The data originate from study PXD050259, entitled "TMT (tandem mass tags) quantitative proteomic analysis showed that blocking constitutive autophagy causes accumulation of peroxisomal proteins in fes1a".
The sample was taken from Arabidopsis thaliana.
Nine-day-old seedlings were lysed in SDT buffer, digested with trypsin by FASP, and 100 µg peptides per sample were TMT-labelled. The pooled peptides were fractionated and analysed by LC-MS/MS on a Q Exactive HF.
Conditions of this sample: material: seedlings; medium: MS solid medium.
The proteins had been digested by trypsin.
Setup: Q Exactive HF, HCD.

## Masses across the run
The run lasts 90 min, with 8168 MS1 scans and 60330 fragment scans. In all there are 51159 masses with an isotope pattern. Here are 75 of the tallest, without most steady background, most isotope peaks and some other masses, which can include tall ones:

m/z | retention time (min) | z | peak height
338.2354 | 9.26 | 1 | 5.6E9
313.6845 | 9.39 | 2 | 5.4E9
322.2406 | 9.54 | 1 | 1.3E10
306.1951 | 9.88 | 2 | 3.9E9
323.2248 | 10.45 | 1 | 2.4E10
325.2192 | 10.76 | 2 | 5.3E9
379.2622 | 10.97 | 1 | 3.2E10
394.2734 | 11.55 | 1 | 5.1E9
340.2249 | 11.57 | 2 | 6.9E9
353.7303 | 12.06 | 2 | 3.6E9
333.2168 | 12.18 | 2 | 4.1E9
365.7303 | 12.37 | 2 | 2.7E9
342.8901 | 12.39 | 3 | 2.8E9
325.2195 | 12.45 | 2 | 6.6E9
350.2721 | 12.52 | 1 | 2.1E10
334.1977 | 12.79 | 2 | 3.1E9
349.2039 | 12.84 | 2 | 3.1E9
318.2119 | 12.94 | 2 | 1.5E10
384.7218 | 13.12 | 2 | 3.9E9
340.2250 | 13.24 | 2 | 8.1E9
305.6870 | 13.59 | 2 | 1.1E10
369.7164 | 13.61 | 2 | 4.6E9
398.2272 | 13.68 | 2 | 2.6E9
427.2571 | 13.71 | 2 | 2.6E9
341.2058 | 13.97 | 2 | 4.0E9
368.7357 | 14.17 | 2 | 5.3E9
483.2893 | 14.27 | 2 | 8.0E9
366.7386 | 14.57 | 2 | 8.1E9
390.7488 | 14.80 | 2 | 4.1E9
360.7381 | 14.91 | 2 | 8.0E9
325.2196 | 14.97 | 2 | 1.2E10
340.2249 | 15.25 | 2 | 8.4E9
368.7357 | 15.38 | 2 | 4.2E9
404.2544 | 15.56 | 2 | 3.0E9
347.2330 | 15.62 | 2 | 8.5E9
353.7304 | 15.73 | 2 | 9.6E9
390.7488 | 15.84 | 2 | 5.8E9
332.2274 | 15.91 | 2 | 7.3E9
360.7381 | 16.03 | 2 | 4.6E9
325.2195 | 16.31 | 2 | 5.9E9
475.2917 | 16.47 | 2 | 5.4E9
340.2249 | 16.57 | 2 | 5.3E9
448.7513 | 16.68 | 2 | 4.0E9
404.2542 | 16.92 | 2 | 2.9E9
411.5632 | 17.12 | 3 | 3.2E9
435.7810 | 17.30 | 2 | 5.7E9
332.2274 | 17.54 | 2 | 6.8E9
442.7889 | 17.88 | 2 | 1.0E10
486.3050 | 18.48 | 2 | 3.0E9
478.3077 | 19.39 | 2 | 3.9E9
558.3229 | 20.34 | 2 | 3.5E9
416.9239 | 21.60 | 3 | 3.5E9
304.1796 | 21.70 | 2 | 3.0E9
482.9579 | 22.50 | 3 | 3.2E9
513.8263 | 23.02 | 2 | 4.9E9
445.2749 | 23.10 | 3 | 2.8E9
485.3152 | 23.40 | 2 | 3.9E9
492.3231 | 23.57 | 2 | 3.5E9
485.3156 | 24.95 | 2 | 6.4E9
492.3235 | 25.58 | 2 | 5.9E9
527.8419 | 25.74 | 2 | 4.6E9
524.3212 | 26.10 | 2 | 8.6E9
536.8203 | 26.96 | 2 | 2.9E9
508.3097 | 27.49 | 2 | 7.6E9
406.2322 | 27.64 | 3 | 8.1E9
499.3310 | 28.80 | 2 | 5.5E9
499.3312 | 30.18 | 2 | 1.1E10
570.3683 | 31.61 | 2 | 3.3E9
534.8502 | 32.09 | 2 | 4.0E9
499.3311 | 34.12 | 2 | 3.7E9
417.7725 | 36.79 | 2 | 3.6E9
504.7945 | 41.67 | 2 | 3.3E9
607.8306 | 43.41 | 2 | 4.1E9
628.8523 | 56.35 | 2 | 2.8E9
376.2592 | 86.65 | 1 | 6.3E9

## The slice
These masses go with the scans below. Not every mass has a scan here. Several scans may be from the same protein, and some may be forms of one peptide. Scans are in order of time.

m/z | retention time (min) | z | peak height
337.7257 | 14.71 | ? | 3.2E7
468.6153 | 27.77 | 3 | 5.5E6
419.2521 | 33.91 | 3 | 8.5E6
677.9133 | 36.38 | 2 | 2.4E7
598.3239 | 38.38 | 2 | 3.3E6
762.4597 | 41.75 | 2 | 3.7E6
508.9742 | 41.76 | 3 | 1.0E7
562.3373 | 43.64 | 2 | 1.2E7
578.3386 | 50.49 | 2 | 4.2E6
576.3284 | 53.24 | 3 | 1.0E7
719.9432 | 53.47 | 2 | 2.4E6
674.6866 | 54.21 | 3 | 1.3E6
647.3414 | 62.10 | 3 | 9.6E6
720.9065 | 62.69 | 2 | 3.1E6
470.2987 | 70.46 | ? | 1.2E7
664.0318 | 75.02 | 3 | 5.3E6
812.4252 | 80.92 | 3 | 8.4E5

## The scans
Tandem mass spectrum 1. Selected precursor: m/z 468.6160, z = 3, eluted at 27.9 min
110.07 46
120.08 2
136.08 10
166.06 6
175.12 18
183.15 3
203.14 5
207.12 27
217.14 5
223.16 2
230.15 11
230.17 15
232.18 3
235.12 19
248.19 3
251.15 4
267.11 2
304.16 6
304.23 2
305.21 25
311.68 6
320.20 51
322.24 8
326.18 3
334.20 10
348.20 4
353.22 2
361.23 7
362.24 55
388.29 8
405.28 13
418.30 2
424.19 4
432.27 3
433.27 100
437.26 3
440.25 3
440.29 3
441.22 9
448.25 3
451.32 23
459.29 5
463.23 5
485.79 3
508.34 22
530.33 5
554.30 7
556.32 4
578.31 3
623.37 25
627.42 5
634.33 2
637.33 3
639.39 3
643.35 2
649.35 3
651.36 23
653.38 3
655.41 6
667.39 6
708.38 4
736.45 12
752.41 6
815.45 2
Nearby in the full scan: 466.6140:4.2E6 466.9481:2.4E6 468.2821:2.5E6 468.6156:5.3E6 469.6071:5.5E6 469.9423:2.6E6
First choice: (+304.21)-QPHLDGK(+304.21) isolated at M+1
Confidence in the match: 99%
Source protein: Peptidyl-prolyl cis-trans isomerase CYP63 (CYP63, Q9LY75)
Peak labels:
110.07 46 immonium H
120.08 2 ?
136.08 10 ?
166.06 6 ?
175.12 18 ?
183.15 3 ?
203.14 5 ?
207.12 27 ?
217.14 5 ?
223.16 2 ?
230.15 11 ?
230.17 15 ?
232.18 3 ?
235.12 19 ?
248.19 3 ?
251.15 4 ?
267.11 2 ?
304.16 6 ?
304.23 2 ?
305.21 25 whole tag
311.68 6 ?
320.20 51 ?
322.24 8 ?
326.18 3 ?
334.20 10 b3(2+)
348.20 4 int(PHL)
353.22 2 ?
361.23 7 ?
362.24 55 ?
388.29 8 ?
405.28 13 a1
418.30 2 ?
424.19 4 ?
432.27 3 ?
433.27 100 b1
437.26 3 y5(2+)
440.25 3 ?
440.29 3 ?
441.22 9 ?
448.25 3 b5(2+)
451.32 23 y1
459.29 5 ?
463.23 5 int(PHLD)
485.79 3 y6(2+)
508.34 22 y2
530.33 5 b2
554.30 7 ?
556.32 4 ?
578.31 3 ?
623.37 25 y3
627.42 5 ?
634.33 2 ?
637.33 3 ?
639.39 3 a3
643.35 2 ?
649.35 3 ?
651.36 23 ?
653.38 3 ?
655.41 6 ?
667.39 6 b3
708.38 4 ?
736.45 12 y4
752.41 6 ?
815.45 2 ?

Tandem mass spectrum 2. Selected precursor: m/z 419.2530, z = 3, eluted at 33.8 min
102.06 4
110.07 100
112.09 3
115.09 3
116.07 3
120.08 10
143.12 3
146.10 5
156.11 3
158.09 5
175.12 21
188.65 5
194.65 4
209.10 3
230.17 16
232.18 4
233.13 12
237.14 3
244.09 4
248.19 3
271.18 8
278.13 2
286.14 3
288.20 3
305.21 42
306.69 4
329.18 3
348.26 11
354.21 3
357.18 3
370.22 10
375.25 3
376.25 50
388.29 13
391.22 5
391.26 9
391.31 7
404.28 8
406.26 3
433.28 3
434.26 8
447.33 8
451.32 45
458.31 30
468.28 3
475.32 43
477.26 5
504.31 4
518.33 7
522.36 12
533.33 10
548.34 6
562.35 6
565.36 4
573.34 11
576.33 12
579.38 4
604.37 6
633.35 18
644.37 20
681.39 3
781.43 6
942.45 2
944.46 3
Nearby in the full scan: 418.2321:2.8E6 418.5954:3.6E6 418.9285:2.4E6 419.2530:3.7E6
First choice: (+304.21)-AVHADGILR
Confidence in the match: 99%
Source protein: Pleckstrin homology (PH) domain-containing protein (DL4605C, F4JNE2)
Peak labels:
102.06 4 ?
110.07 100 immonium H
112.09 3 immonium R-17
115.09 3 ?
116.07 3 ?
120.08 10 ?
143.12 3 ?
146.10 5 ?
156.11 3 ?
158.09 5 y1-17
175.12 21 y1
188.65 5 ?
194.65 4 ?
209.10 3 int(HA)
230.17 16 ?
232.18 4 ?
233.13 12 ?
237.14 3 int(VH)
244.09 4 int(ADG)
248.19 3 ?
271.18 8 y2-17
278.13 2 ?
286.14 3 int(DGI)
288.20 3 y2
305.21 42 whole tag
306.69 4 b3(2+)
329.18 3 ?
348.26 11 a1
354.21 3 ?
357.18 3 int(ADGI)
370.22 10 ?
375.25 3 ?
376.25 50 b1
388.29 13 ?
391.22 5 y7(2+)
391.26 9 ?
391.31 7 ?
404.28 8 ?
406.26 3 ?
433.28 3 ?
434.26 8 ?
447.33 8 a2
451.32 45 ?
458.31 30 y4
468.28 3 ?
475.32 43 b2
477.26 5 ?
504.31 4 ?
518.33 7 ?
522.36 12 ?
533.33 10 ?
548.34 6 ?
562.35 6 ?
565.36 4 ?
573.34 11 y5
576.33 12 ?
579.38 4 ?
604.37 6 ?
633.35 18 ?
644.37 20 y6
681.39 3 ?
781.43 6 y7
942.45 2 ?
944.46 3 ?

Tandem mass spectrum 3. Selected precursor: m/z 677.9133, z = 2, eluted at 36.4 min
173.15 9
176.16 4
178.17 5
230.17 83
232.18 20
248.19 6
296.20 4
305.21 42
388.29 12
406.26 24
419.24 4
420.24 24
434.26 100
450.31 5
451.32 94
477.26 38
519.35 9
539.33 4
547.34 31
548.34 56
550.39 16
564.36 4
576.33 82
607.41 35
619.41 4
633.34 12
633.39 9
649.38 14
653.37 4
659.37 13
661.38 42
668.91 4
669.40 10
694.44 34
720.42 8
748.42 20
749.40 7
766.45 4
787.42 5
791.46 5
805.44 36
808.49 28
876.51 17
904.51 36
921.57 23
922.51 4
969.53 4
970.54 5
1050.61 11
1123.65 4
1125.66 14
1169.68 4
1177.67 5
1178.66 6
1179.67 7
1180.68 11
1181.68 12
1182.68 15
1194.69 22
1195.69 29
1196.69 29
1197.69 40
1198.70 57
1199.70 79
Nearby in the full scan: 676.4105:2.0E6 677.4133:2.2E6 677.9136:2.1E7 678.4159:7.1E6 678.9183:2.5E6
First choice: (+304.21)-ELNSGVK(+304.21)
Confidence in the match: 99%
Source protein: Histidine--tRNA ligase, cytoplasmic (At3g02760, F4IYF8)
Peak labels:
173.15 9 ?
176.16 4 ?
178.17 5 ?
230.17 83 ?
232.18 20 ?
248.19 6 ?
296.20 4 ?
305.21 42 whole tag
388.29 12 ?
406.26 24 a1
419.24 4 ?
420.24 24 ?
434.26 100 b1
450.31 5 ?
451.32 94 y1
477.26 38 ?
519.35 9 a2
539.33 4 ?
547.34 31 b2
548.34 56 ?
550.39 16 y2
564.36 4 ?
576.33 82 ?
607.41 35 y3
619.41 4 ?
633.34 12 ?
633.39 9 a3
649.38 14 ?
653.37 4 ?
659.37 13 ?
661.38 42 b3
668.91 4 precursor-18(2+)
669.40 10 precursor-17(2+)
694.44 34 y4
720.42 8 a4
748.42 20 b4
749.40 7 ?
766.45 4 ?
787.42 5 b5-18
791.46 5 y5-17
805.44 36 b5
808.49 28 y5
876.51 17 a6
904.51 36 b6
921.57 23 y6
922.51 4 ?
969.53 4 ?
970.54 5 ?
1050.61 11 ?
1123.65 4 ?
1125.66 14 ?
1169.68 4 ?
1177.67 5 ?
1178.66 6 ?
1179.67 7 ?
1180.68 11 ?
1181.68 12 ?
1182.68 15 ?
1194.69 22 ?
1195.69 29 ?
1196.69 29 ?
1197.69 40 ?
1198.70 57 ?
1199.70 79 ?

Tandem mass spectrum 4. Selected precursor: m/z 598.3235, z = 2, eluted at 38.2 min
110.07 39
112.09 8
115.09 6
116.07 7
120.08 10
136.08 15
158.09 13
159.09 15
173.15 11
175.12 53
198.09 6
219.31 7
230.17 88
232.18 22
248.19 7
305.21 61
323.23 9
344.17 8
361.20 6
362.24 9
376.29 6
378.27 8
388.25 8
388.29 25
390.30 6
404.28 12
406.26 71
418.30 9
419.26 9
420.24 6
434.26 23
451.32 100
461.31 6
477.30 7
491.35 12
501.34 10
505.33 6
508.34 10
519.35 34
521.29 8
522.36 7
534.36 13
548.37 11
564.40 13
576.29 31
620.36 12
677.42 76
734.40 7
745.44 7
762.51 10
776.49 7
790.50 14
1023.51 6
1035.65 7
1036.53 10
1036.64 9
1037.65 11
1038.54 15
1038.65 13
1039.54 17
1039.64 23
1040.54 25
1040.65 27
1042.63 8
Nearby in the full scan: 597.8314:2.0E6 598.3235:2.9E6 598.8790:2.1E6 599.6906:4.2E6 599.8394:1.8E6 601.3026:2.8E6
First choice: (+304.21)-VTDNTWR
Confidence in the match: 80%
Source protein: Pleckstrin homology (PH) domain-containing protein (DL4605C, F4JNE2), if the peptide is right
Peak labels:
110.07 39 ?
112.09 8 immonium R-17
115.09 6 ?
116.07 7 ?
120.08 10 ?
136.08 15 ?
158.09 13 y1-17
159.09 15 immonium W
173.15 11 ?
175.12 53 y1
198.09 6 ?
219.31 7 ?
230.17 88 ?
232.18 22 ?
248.19 7 ?
305.21 61 whole tag
323.23 9 ?
344.17 8 y2-17
361.20 6 y2
362.24 9 ?
376.29 6 a1
378.27 8 ?
388.25 8 ?
388.29 25 ?
390.30 6 ?
404.28 12 b1
406.26 71 ?
418.30 9 ?
419.26 9 ?
420.24 6 ?
434.26 23 ?
451.32 100 ?
461.31 6 ?
477.30 7 ?
491.35 12 ?
501.34 10 ?
505.33 6 b2
508.34 10 ?
519.35 34 ?
521.29 8 ?
522.36 7 ?
534.36 13 ?
548.37 11 ?
564.40 13 ?
576.29 31 y4
620.36 12 b3
677.42 76 ?
734.40 7 b4
745.44 7 ?
762.51 10 ?
776.49 7 ?
790.50 14 ?
1023.51 6 ?
1035.65 7 ?
1036.53 10 ?
1036.64 9 ?
1037.65 11 ?
1038.54 15 ?
1038.65 13 ?
1039.54 17 ?
1039.64 23 ?
1040.54 25 ?
1040.65 27 ?
1042.63 8 ?

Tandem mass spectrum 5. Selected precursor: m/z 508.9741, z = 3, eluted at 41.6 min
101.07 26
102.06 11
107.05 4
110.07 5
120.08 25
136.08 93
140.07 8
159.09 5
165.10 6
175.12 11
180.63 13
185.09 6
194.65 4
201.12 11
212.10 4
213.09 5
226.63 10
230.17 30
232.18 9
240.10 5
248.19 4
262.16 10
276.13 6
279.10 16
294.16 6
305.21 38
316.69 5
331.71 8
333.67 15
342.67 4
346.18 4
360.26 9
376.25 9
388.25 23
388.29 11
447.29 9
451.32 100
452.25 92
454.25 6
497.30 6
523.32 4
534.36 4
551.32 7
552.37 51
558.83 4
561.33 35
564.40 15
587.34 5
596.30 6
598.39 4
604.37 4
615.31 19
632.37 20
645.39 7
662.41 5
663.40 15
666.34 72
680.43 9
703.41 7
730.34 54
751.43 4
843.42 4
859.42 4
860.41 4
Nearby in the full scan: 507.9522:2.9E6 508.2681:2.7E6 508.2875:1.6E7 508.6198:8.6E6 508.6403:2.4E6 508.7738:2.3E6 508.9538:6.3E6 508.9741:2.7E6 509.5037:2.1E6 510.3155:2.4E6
First choice: (+304.21)-AANAAEQLK(+304.21) isolated at M+1
Confidence in the match: 99%
Source protein: E3 ubiquitin-protein ligase UPL2 (UPL2, Q8H0T4) (or a close relative)
Peak labels:
101.07 26 immonium Q
102.06 11 immonium E
107.05 4 ?
110.07 5 ?
120.08 25 ?
136.08 93 ?
140.07 8 ?
159.09 5 ?
165.10 6 ?
175.12 11 ?
180.63 13 ?
185.09 6 ?
194.65 4 ?
201.12 11 ?
212.10 4 ?
213.09 5 ?
226.63 10 ?
230.17 30 ?
232.18 9 ?
240.10 5 ?
248.19 4 ?
262.16 10 ?
276.13 6 ?
279.10 16 ?
294.16 6 ?
305.21 38 whole tag
316.69 5 ?
331.71 8 ?
333.67 15 ?
342.67 4 ?
346.18 4 ?
360.26 9 ?
376.25 9 b1
388.25 23 ?
388.29 11 ?
447.29 9 b2
451.32 100 y1
452.25 92 ?
454.25 6 ?
497.30 6 ?
523.32 4 ?
534.36 4 ?
551.32 7 ?
552.37 51 ?
558.83 4 ?
561.33 35 b3
564.40 15 y2
587.34 5 ?
596.30 6 ?
598.39 4 ?
604.37 4 a4
615.31 19 ?
632.37 20 b4
645.39 7 ?
662.41 5 ?
663.40 15 ?
666.34 72 ?
680.43 9 ?
703.41 7 b5
730.34 54 ?
751.43 4 ?
843.42 4 ?
859.42 4 ?
860.41 4 ?

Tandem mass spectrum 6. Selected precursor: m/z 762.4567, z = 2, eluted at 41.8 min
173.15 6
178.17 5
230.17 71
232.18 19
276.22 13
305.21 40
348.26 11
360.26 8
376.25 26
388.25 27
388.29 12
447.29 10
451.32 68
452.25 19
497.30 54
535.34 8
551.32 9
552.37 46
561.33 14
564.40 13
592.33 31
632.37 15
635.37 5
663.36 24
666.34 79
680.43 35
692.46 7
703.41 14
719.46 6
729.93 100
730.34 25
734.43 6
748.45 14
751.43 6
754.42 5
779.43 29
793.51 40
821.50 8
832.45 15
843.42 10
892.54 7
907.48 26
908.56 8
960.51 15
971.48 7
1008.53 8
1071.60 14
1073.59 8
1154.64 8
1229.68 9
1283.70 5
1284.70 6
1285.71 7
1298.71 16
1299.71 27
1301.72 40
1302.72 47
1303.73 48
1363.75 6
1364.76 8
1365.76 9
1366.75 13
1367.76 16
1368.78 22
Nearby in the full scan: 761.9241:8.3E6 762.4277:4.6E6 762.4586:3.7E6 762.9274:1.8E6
First choice: (+304.21)-AANAAEQLK(+304.21)
Confidence in the match: 99%
Source protein: E3 ubiquitin-protein ligase UPL2 (UPL2, Q8H0T4) (or a close relative)
Peak labels:
173.15 6 ?
178.17 5 ?
230.17 71 ?
232.18 19 ?
276.22 13 ?
305.21 40 whole tag
348.26 11 a1
360.26 8 ?
376.25 26 b1
388.25 27 ?
388.29 12 ?
447.29 10 b2
451.32 68 y1
452.25 19 ?
497.30 54 ?
535.34 8 ?
551.32 9 ?
552.37 46 ?
561.33 14 b3
564.40 13 y2
592.33 31 ?
632.37 15 b4
635.37 5 ?
663.36 24 ?
666.34 79 ?
680.43 35 ?
692.46 7 y3
703.41 14 b5
719.46 6 ?
729.93 100 ?
730.34 25 ?
734.43 6 ?
748.45 14 ?
751.43 6 ?
754.42 5 ?
779.43 29 ?
793.51 40 ?
821.50 8 y4
832.45 15 b6
843.42 10 ?
892.54 7 y5
907.48 26 ?
908.56 8 ?
960.51 15 b7
971.48 7 ?
1008.53 8 ?
1071.60 14 ?
1073.59 8 b8
1154.64 8 ?
1229.68 9 ?
1283.70 5 ?
1284.70 6 ?
1285.71 7 ?
1298.71 16 ?
1299.71 27 ?
1301.72 40 ?
1302.72 47 ?
1303.73 48 ?
1363.75 6 ?
1364.76 8 ?
1365.76 9 ?
1366.75 13 ?
1367.76 16 ?
1368.78 22 ?

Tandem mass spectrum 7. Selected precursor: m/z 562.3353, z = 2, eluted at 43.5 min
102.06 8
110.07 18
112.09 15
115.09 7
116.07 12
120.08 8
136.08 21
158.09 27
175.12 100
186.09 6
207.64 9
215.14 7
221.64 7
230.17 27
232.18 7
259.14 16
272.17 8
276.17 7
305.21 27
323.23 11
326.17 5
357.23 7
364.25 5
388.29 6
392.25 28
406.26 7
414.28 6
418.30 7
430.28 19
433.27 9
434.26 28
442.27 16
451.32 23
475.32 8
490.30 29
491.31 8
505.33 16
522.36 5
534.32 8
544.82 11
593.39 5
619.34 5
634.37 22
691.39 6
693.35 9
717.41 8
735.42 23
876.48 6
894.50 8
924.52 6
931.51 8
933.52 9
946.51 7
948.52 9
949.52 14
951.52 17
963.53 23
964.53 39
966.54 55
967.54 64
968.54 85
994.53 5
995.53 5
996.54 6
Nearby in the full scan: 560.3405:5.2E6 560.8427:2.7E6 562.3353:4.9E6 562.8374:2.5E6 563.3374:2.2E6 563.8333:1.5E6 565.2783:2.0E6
First choice: (+304.21)-SLETLTR
Confidence in the match: 99%
Source protein: E3 ubiquitin-protein ligase UPL2 (UPL2, Q8H0T4) (or a close relative)
Peak labels:
102.06 8 immonium E
110.07 18 ?
112.09 15 immonium R-17
115.09 7 ?
116.07 12 ?
120.08 8 ?
136.08 21 ?
158.09 27 y1-17
175.12 100 y1
186.09 6 ?
207.64 9 ?
215.14 7 ?
221.64 7 ?
230.17 27 ?
232.18 7 ?
259.14 16 y2-17
272.17 8 ?
276.17 7 y2
305.21 27 whole tag
323.23 11 ?
326.17 5 ?
357.23 7 ?
364.25 5 a1
388.29 6 ?
392.25 28 b1
406.26 7 ?
414.28 6 ?
418.30 7 ?
430.28 19 ?
433.27 9 ?
434.26 28 ?
442.27 16 ?
451.32 23 ?
475.32 8 ?
490.30 29 y4
491.31 8 ?
505.33 16 b2
522.36 5 ?
534.32 8 ?
544.82 11 ?
593.39 5 ?
619.34 5 y5
634.37 22 b3
691.39 6 ?
693.35 9 ?
717.41 8 b4-18
735.42 23 b4
876.48 6 ?
894.50 8 ?
924.52 6 ?
931.51 8 ?
933.52 9 ?
946.51 7 ?
948.52 9 ?
949.52 14 ?
951.52 17 ?
963.53 23 ?
964.53 39 ?
966.54 55 ?
967.54 64 ?
968.54 85 ?
994.53 5 ?
995.53 5 ?
996.54 6 ?

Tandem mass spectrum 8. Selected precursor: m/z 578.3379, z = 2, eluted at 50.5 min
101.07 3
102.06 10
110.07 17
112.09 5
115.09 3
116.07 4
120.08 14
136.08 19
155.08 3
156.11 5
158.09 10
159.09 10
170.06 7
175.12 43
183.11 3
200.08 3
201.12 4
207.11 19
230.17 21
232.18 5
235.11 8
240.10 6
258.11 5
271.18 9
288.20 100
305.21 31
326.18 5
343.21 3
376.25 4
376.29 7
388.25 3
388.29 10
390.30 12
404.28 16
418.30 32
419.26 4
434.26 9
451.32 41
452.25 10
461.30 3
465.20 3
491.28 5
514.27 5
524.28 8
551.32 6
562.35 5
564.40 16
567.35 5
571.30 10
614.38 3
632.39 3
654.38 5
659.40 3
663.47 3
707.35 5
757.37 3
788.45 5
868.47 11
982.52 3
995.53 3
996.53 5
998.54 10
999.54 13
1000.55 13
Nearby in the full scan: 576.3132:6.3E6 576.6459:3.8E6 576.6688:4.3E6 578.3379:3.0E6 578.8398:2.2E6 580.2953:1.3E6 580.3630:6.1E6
First choice: (+304.21)-VYSVDIR
Confidence in the match: 50%
Source protein: Pleckstrin homology (PH) domain-containing protein (DL4605C, F4JNE2), if the peptide is right
Peak labels:
101.07 3 ?
102.06 10 ?
110.07 17 ?
112.09 5 immonium R-17
115.09 3 ?
116.07 4 ?
120.08 14 ?
136.08 19 immonium Y
155.08 3 ?
156.11 5 ?
158.09 10 y1-17
159.09 10 ?
170.06 7 ?
175.12 43 y1
183.11 3 ?
200.08 3 ?
201.12 4 ?
207.11 19 ?
230.17 21 ?
232.18 5 ?
235.11 8 ?
240.10 6 ?
258.11 5 ?
271.18 9 y2-17
288.20 100 y2
305.21 31 whole tag
326.18 5 ?
343.21 3 ?
376.25 4 ?
376.29 7 a1
388.25 3 ?
388.29 10 ?
390.30 12 ?
404.28 16 b1
418.30 32 ?
419.26 4 ?
434.26 9 ?
451.32 41 ?
452.25 10 ?
461.30 3 ?
465.20 3 int(YSVD)
491.28 5 ?
514.27 5 ?
524.28 8 ?
551.32 6 ?
562.35 5 ?
564.40 16 ?
567.35 5 b2
571.30 10 ?
614.38 3 ?
632.39 3 ?
654.38 5 b3
659.40 3 ?
663.47 3 ?
707.35 5 ?
757.37 3 ?
788.45 5 ?
868.47 11 b5
982.52 3 ?
995.53 3 ?
996.53 5 ?
998.54 10 ?
999.54 13 ?
1000.55 13 ?

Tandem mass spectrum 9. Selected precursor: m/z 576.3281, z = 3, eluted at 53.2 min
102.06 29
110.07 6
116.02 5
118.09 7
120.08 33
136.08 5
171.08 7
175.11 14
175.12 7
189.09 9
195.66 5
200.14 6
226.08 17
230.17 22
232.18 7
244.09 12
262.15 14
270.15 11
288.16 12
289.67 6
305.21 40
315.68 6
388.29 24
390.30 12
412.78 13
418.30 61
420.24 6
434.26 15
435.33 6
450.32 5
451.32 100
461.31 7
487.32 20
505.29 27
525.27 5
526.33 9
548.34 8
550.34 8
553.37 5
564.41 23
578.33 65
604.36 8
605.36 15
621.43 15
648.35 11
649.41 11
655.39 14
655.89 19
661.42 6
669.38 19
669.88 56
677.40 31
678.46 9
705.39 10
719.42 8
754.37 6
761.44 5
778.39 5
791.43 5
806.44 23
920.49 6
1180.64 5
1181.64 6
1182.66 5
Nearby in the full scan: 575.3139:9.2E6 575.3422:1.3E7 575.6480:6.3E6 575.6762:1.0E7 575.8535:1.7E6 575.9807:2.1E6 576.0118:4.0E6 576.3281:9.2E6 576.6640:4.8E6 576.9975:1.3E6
First choice: (+304.21)-IC(+57.02)VENENLK(+304.21)
Confidence in the match: 99%
Source protein: Histidine--tRNA ligase, cytoplasmic (At3g02760, F4IYF8)
Peak labels:
102.06 29 immonium E
110.07 6 ?
116.02 5 ?
118.09 7 ?
120.08 33 ?
136.08 5 ?
171.08 7 ?
175.11 14 ?
175.12 7 ?
189.09 9 ?
195.66 5 ?
200.14 6 ?
226.08 17 ?
230.17 22 ?
232.18 7 ?
244.09 12 ?
262.15 14 ?
270.15 11 ?
288.16 12 ?
289.67 6 ?
305.21 40 whole tag
315.68 6 ?
388.29 24 ?
390.30 12 a1
412.78 13 ?
418.30 61 b1
420.24 6 ?
434.26 15 ?
435.33 6 ?
450.32 5 ?
451.32 100 y1
461.31 7 ?
487.32 20 ?
505.29 27 ?
525.27 5 ?
526.33 9 ?
548.34 8 ?
550.34 8 a2
553.37 5 ?
564.41 23 y2
578.33 65 b2
604.36 8 ?
605.36 15 ?
621.43 15 ?
648.35 11 ?
649.41 11 a3
655.39 14 ?
655.89 19 ?
661.42 6 y3-17
669.38 19 ?
669.88 56 ?
677.40 31 b3
678.46 9 ?
705.39 10 ?
719.42 8 ?
754.37 6 ?
761.44 5 ?
778.39 5 ?
791.43 5 ?
806.44 23 b4
920.49 6 b5
1180.64 5 ?
1181.64 6 ?
1182.66 5 ?

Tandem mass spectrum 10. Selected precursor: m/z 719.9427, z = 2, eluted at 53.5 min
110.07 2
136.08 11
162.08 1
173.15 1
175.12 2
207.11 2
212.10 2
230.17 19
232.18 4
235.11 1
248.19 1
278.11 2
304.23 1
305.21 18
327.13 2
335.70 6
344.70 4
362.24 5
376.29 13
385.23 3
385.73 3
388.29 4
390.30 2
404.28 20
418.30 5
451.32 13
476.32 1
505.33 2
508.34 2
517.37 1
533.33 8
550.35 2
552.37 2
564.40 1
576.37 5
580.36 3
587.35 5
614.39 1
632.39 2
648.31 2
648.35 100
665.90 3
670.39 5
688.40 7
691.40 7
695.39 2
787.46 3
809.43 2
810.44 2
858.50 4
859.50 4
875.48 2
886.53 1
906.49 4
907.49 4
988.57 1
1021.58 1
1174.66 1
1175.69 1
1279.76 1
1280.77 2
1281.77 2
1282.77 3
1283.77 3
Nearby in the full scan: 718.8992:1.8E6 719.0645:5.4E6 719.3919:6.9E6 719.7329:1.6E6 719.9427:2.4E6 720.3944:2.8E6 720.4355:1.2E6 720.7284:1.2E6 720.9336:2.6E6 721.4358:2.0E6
First choice: (+304.21)-IVDENLK(+304.21)
Confidence in the match: 90%
Source protein: Histidine--tRNA ligase, cytoplasmic (At3g02760, F4IYF8)
Peak labels:
110.07 2 ?
136.08 11 ?
162.08 1 ?
173.15 1 ?
175.12 2 ?
207.11 2 ?
212.10 2 ?
230.17 19 ?
232.18 4 ?
235.11 1 ?
248.19 1 ?
278.11 2 ?
304.23 1 ?
305.21 18 whole tag
327.13 2 ?
335.70 6 ?
344.70 4 ?
362.24 5 ?
376.29 13 ?
385.23 3 ?
385.73 3 ?
388.29 4 ?
390.30 2 a1
404.28 20 ?
418.30 5 b1
451.32 13 y1
476.32 1 ?
505.33 2 ?
508.34 2 ?
517.37 1 b2
533.33 8 ?
550.35 2 ?
552.37 2 ?
564.40 1 y2
576.37 5 ?
580.36 3 ?
587.35 5 ?
614.39 1 b3-18
632.39 2 b3
648.31 2 ?
648.35 100 ?
665.90 3 ?
670.39 5 ?
688.40 7 ?
691.40 7 ?
695.39 2 ?
787.46 3 ?
809.43 2 ?
810.44 2 ?
858.50 4 ?
859.50 4 ?
875.48 2 b5
886.53 1 ?
906.49 4 ?
907.49 4 ?
988.57 1 b6
1021.58 1 y6
1174.66 1 ?
1175.69 1 ?
1279.76 1 ?
1280.77 2 ?
1281.77 2 ?
1282.77 3 ?
1283.77 3 ?
Probable second peptide in the scan: (+304.21)-GPQTVAYNLPNDEK(+304.21)/3 at m/z 718.73, with 580.36 y2, 587.35 b3, 688.40 b4, 695.39 y3, 787.46 b5, 809.43 y4, 858.50 b6, 906.49 y5

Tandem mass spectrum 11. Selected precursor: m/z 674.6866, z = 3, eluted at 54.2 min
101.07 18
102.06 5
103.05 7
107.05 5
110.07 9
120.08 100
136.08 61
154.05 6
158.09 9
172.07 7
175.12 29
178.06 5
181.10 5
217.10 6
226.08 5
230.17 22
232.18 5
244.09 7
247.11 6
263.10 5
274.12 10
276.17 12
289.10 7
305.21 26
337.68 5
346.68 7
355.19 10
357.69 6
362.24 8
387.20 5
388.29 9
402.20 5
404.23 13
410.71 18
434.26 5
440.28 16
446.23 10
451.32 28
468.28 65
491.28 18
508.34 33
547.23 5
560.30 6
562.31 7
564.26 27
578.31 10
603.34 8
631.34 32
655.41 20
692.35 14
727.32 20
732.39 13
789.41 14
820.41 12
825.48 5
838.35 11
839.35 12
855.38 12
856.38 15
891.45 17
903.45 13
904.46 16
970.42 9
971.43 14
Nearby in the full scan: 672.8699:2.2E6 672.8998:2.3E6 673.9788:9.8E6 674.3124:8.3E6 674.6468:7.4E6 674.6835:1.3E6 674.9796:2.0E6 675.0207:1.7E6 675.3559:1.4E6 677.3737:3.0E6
First choice: (+304.21)-GESNQALESM(+15.99)FGK(+304.21)
Confidence in the match: 99%
Source protein: E3 ubiquitin-protein ligase UPL2 (UPL2, Q8H0T4)
Peak labels:
101.07 18 immonium Q
102.06 5 immonium E
103.05 7 ?
107.05 5 ?
110.07 9 ?
120.08 100 immonium F
136.08 61 ?
154.05 6 ?
158.09 9 ?
172.07 7 ?
175.12 29 ?
178.06 5 ?
181.10 5 ?
217.10 6 ?
226.08 5 ?
230.17 22 ?
232.18 5 ?
244.09 7 ?
247.11 6 ?
263.10 5 ?
274.12 10 ?
276.17 12 ?
289.10 7 ?
305.21 26 whole tag
337.68 5 ?
346.68 7 ?
355.19 10 ?
357.69 6 ?
362.24 8 b1
387.20 5 ?
388.29 9 ?
402.20 5 ?
404.23 13 ?
410.71 18 ?
434.26 5 ?
440.28 16 ?
446.23 10 ?
451.32 28 y1
468.28 65 ?
491.28 18 b2
508.34 33 y2
547.23 5 ?
560.30 6 b3-18
562.31 7 ?
564.26 27 ?
578.31 10 b3
603.34 8 ?
631.34 32 ?
655.41 20 y3
692.35 14 b4
727.32 20 ?
732.39 13 ?
789.41 14 ?
820.41 12 b5
825.48 5 y5-64
838.35 11 ?
839.35 12 ?
855.38 12 ?
856.38 15 ?
891.45 17 b6
903.45 13 ?
904.46 16 ?
970.42 9 ?
971.43 14 ?
Probable second peptide in the scan: (+304.21)-YYTGNFDQYC(+57.02)QTR/3 at m/z 673.98, with 175.12 y1, 276.17 y2, 404.23 y3, 564.26 y4, 631.34 b2, 727.32 y5, 732.39 b3, 789.41 b4, 855.38 y6, 903.45 b5

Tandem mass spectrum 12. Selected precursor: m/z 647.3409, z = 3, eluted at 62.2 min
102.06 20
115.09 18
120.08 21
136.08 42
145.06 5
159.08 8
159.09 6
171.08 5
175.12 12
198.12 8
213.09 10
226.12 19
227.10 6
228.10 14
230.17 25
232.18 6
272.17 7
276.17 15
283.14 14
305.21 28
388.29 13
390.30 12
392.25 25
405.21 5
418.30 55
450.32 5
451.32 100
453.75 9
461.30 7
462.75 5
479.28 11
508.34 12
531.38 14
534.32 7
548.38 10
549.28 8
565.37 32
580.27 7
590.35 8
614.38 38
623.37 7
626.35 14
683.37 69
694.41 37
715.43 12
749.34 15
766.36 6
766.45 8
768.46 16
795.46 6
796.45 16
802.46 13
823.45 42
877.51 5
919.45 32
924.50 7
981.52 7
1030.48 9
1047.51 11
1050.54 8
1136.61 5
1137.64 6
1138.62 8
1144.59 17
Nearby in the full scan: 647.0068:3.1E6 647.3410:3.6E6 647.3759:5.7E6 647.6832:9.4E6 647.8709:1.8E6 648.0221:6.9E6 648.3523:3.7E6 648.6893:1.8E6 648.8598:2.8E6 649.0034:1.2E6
First choice: (+304.21)-SSFGIPQGLTNEETR
Confidence in the match: 99%
Source protein: Histidine--tRNA ligase, cytoplasmic (At3g02760, F4IYF8)
Peak labels:
102.06 20 immonium E
115.09 18 ?
120.08 21 immonium F
136.08 42 ?
145.06 5 ?
159.08 8 ?
159.09 6 ?
171.08 5 ?
175.12 12 y1
198.12 8 ?
213.09 10 ?
226.12 19 ?
227.10 6 ?
228.10 14 ?
230.17 25 ?
232.18 6 ?
272.17 7 ?
276.17 15 y2
283.14 14 int(PQG)
305.21 28 whole tag
388.29 13 ?
390.30 12 ?
392.25 25 b1
405.21 5 y3
418.30 55 ?
450.32 5 ?
451.32 100 ?
453.75 9 ?
461.30 7 ?
462.75 5 ?
479.28 11 b2
508.34 12 ?
531.38 14 ?
534.32 7 ?
548.38 10 ?
549.28 8 ?
565.37 32 ?
580.27 7 ?
590.35 8 ?
614.38 38 ?
623.37 7 ?
626.35 14 b3
683.37 69 b4
694.41 37 ?
715.43 12 ?
749.34 15 y6
766.36 6 ?
766.45 8 ?
768.46 16 a5
795.46 6 ?
796.45 16 b5
802.46 13 ?
823.45 42 ?
877.51 5 ?
919.45 32 y8
924.50 7 ?
981.52 7 ?
1030.48 9 y9-17
1047.51 11 y9
1050.54 8 ?
1136.61 5 ?
1137.64 6 ?
1138.62 8 ?
1144.59 17 ?

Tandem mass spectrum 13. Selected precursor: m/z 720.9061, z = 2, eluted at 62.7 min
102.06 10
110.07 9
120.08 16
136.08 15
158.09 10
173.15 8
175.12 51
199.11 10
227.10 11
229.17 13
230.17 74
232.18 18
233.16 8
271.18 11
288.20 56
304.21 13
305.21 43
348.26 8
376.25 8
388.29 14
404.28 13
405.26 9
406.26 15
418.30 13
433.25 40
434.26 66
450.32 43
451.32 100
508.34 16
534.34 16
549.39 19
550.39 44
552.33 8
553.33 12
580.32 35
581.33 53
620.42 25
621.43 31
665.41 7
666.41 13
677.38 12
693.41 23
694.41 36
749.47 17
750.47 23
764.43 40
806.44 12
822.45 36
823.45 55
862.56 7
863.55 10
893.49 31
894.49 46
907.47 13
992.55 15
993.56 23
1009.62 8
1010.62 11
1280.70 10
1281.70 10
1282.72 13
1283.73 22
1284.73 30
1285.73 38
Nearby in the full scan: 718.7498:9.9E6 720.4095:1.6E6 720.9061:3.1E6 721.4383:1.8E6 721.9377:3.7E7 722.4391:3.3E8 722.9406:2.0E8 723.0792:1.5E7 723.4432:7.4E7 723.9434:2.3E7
First choice: (+304.21)-ASVDTEVFLR
Confidence in the match: 99%
Source protein: O-fucosyltransferase family protein (AN1_LOCUS7477, A0A654ERU4)
Peak labels:
102.06 10 immonium E
110.07 9 ?
120.08 16 immonium F
136.08 15 ?
158.09 10 y1-17
173.15 8 ?
175.12 51 y1
199.11 10 ?
227.10 11 ?
229.17 13 ?
230.17 74 ?
232.18 18 ?
233.16 8 ?
271.18 11 y2-17
288.20 56 y2
304.21 13 ?
305.21 43 whole tag
348.26 8 a1
376.25 8 b1
388.29 14 ?
404.28 13 ?
405.26 9 ?
406.26 15 ?
418.30 13 ?
433.25 40 ?
434.26 66 ?
450.32 43 ?
451.32 100 ?
508.34 16 ?
534.34 16 y4
549.39 19 ?
550.39 44 ?
552.33 8 ?
553.33 12 ?
580.32 35 ?
581.33 53 ?
620.42 25 ?
621.43 31 ?
665.41 7 ?
666.41 13 ?
677.38 12 b4
693.41 23 ?
694.41 36 ?
749.47 17 ?
750.47 23 ?
764.43 40 y6
806.44 12 ?
822.45 36 ?
823.45 55 ?
862.56 7 ?
863.55 10 ?
893.49 31 ?
894.49 46 ?
907.47 13 b6
992.55 15 ?
993.56 23 ?
1009.62 8 ?
1010.62 11 ?
1280.70 10 ?
1281.70 10 ?
1282.72 13 ?
1283.73 22 ?
1284.73 30 ?
1285.73 38 ?

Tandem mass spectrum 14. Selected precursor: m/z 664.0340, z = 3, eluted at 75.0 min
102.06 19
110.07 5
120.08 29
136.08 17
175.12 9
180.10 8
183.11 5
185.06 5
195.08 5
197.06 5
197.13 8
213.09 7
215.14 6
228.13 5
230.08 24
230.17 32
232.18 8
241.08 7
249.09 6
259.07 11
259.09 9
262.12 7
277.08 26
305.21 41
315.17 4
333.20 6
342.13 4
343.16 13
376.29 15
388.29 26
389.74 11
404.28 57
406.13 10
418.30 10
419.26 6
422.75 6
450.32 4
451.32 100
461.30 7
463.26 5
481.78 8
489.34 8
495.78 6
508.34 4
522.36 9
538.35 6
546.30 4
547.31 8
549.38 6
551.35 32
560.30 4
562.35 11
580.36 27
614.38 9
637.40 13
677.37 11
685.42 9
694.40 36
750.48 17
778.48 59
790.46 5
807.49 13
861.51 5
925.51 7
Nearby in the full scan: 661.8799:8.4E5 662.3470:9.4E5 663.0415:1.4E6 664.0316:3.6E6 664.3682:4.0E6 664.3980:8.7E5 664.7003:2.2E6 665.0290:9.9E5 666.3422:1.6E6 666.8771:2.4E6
First choice: (+304.21)-VFNIM(+15.99)EELNEK(+304.21)
Confidence in the match: 99%
Source protein: Histidine--tRNA ligase, cytoplasmic (At3g02760, F4IYF8)
Peak labels:
102.06 19 immonium E
110.07 5 ?
120.08 29 immonium F
136.08 17 ?
175.12 9 ?
180.10 8 ?
183.11 5 ?
185.06 5 ?
195.08 5 ?
197.06 5 ?
197.13 8 ?
213.09 7 ?
215.14 6 ?
228.13 5 int(NI)
230.08 24 ?
230.17 32 ?
232.18 8 ?
241.08 7 int(EE-18)
249.09 6 int(M(+15.99)E-28)
259.07 11 int(M(+15.99)E-18)
259.09 9 int(EE)
262.12 7 int(FN)
277.08 26 int(M(+15.99)E)
305.21 41 whole tag
315.17 4 ?
333.20 6 ?
342.13 4 ?
343.16 13 ?
376.29 15 a1
388.29 26 ?
389.74 11 ?
404.28 57 b1
406.13 10 int(M(+15.99)EE)
418.30 10 ?
419.26 6 ?
422.75 6 ?
450.32 4 ?
451.32 100 y1
461.30 7 ?
463.26 5 ?
481.78 8 ?
489.34 8 ?
495.78 6 ?
508.34 4 ?
522.36 9 ?
538.35 6 ?
546.30 4 ?
547.31 8 ?
549.38 6 ?
551.35 32 b2
560.30 4 ?
562.35 11 y2-18
580.36 27 y2
614.38 9 ?
637.40 13 a3
677.37 11 y3-17
685.42 9 ?
694.40 36 y3
750.48 17 a4
778.48 59 b4
790.46 5 y4-17
807.49 13 y4
861.51 5 b5-64
925.51 7 b5

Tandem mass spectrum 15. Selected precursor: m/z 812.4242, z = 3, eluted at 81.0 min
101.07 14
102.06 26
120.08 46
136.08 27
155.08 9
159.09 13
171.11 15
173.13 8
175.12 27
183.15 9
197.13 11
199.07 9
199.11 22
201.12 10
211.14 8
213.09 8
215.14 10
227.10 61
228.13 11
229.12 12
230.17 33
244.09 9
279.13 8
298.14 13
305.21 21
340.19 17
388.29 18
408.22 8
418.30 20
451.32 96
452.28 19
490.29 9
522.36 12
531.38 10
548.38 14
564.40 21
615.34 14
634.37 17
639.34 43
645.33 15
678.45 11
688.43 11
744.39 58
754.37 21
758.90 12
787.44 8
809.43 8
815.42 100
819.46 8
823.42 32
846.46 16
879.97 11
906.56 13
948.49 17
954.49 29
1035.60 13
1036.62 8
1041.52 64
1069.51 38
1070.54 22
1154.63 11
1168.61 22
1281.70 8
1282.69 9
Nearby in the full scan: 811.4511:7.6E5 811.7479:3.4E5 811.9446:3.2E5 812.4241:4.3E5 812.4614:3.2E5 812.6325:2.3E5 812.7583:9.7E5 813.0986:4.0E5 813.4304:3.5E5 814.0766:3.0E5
First choice: (+304.21)-FYEAPEILVDSIDYTSLR
Confidence in the match: 99%
Source protein: Pleckstrin homology (PH) domain-containing protein (DL4605C, F4JNE2)
Peak labels:
101.07 14 ?
102.06 26 immonium E
120.08 46 immonium F
136.08 27 immonium Y
155.08 9 ?
159.09 13 ?
171.11 15 ?
173.13 8 ?
175.12 27 y1
183.15 9 ?
197.13 11 ?
199.07 9 ?
199.11 22 ?
201.12 10 ?
211.14 8 ?
213.09 8 ?
215.14 10 ?
227.10 61 ?
228.13 11 ?
229.12 12 ?
230.17 33 ?
244.09 9 ?
279.13 8 ?
298.14 13 int(EAP)
305.21 21 whole tag
340.19 17 int(PEI)
388.29 18 ?
408.22 8 ?
418.30 20 ?
451.32 96 ?
452.28 19 b1
490.29 9 ?
522.36 12 ?
531.38 10 ?
548.38 14 ?
564.40 21 ?
615.34 14 b2
634.37 17 ?
639.34 43 y5
645.33 15 ?
678.45 11 ?
688.43 11 ?
744.39 58 b3
754.37 21 y6
758.90 12 ?
787.44 8 ?
809.43 8 ?
815.42 100 b4
819.46 8 ?
823.42 32 ?
846.46 16 ?
879.97 11 ?
906.56 13 ?
948.49 17 ?
954.49 29 y8
1035.60 13 ?
1036.62 8 ?
1041.52 64 b6
1069.51 38 y9
1070.54 22 ?
1154.63 11 ?
1168.61 22 ?
1281.70 8 ?
1282.69 9 ?

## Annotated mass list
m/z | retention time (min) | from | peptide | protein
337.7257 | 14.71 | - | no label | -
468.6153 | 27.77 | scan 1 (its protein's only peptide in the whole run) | (+304.21)-QPHLDGK(+304.21) isolated at M+1 | CYP63 (rests on one peptide)
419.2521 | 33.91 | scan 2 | (+304.21)-AVHADGILR | Pleckstrin homology (PH) domain-containing protein (F4JNE2)
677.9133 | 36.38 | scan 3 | (+304.21)-ELNSGVK(+304.21) | At3g02760
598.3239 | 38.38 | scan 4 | (+304.21)-VTDNTWR (uncertain) | Pleckstrin homology (PH) domain-containing protein (F4JNE2), if the peptide is right
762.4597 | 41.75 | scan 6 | (+304.21)-AANAAEQLK(+304.21) | UPL2 (or a close relative)
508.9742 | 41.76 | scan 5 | (+304.21)-AANAAEQLK(+304.21) isolated at M+1 | UPL2 (or a close relative)
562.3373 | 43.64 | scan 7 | (+304.21)-SLETLTR | UPL2 (or a close relative)
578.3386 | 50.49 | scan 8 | (+304.21)-VYSVDIR (uncertain) | Pleckstrin homology (PH) domain-containing protein (F4JNE2), if the peptide is right
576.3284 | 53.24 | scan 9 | (+304.21)-IC(+57.02)VENENLK(+304.21) | At3g02760
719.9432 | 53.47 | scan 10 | (+304.21)-IVDENLK(+304.21) | At3g02760
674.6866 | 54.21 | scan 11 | (+304.21)-GESNQALESM(+15.99)FGK(+304.21) | UPL2
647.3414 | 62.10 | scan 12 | (+304.21)-SSFGIPQGLTNEETR | At3g02760
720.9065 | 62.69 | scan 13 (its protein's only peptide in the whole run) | (+304.21)-ASVDTEVFLR | O-fucosyltransferase family protein (A0A654ERU4) (rests on one peptide)
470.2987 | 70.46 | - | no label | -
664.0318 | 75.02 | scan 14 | (+304.21)-VFNIM(+15.99)EELNEK(+304.21) | At3g02760
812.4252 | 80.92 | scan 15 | (+304.21)-FYEAPEILVDSIDYTSLR | Pleckstrin homology (PH) domain-containing protein (F4JNE2)

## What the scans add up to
- Scans 2 and 15: 2 peptides of Pleckstrin homology (PH) domain-containing protein (DL4605C, F4JNE2). These scans cover residues 1061-1078 and 3807-3815 of its 4219 residues. Scans 4 and 8 may belong here too.
- Scans 3, 9, 10, 12 and 14: 5 peptides of Histidine--tRNA ligase, cytoplasmic (At3g02760, F4IYF8). These scans cover residues 53-67, 230-236, 280-286, 293-301 and 768-778 of its 883 residues.
- Scans 5, 6, 7 and 11: 3 peptides of E3 ubiquitin-protein ligase UPL2 (UPL2, Q8H0T4). These scans cover residues 1530-1542 and 1993-2008 of its 3658 residues. 2 of the peptides could also come from a close relative.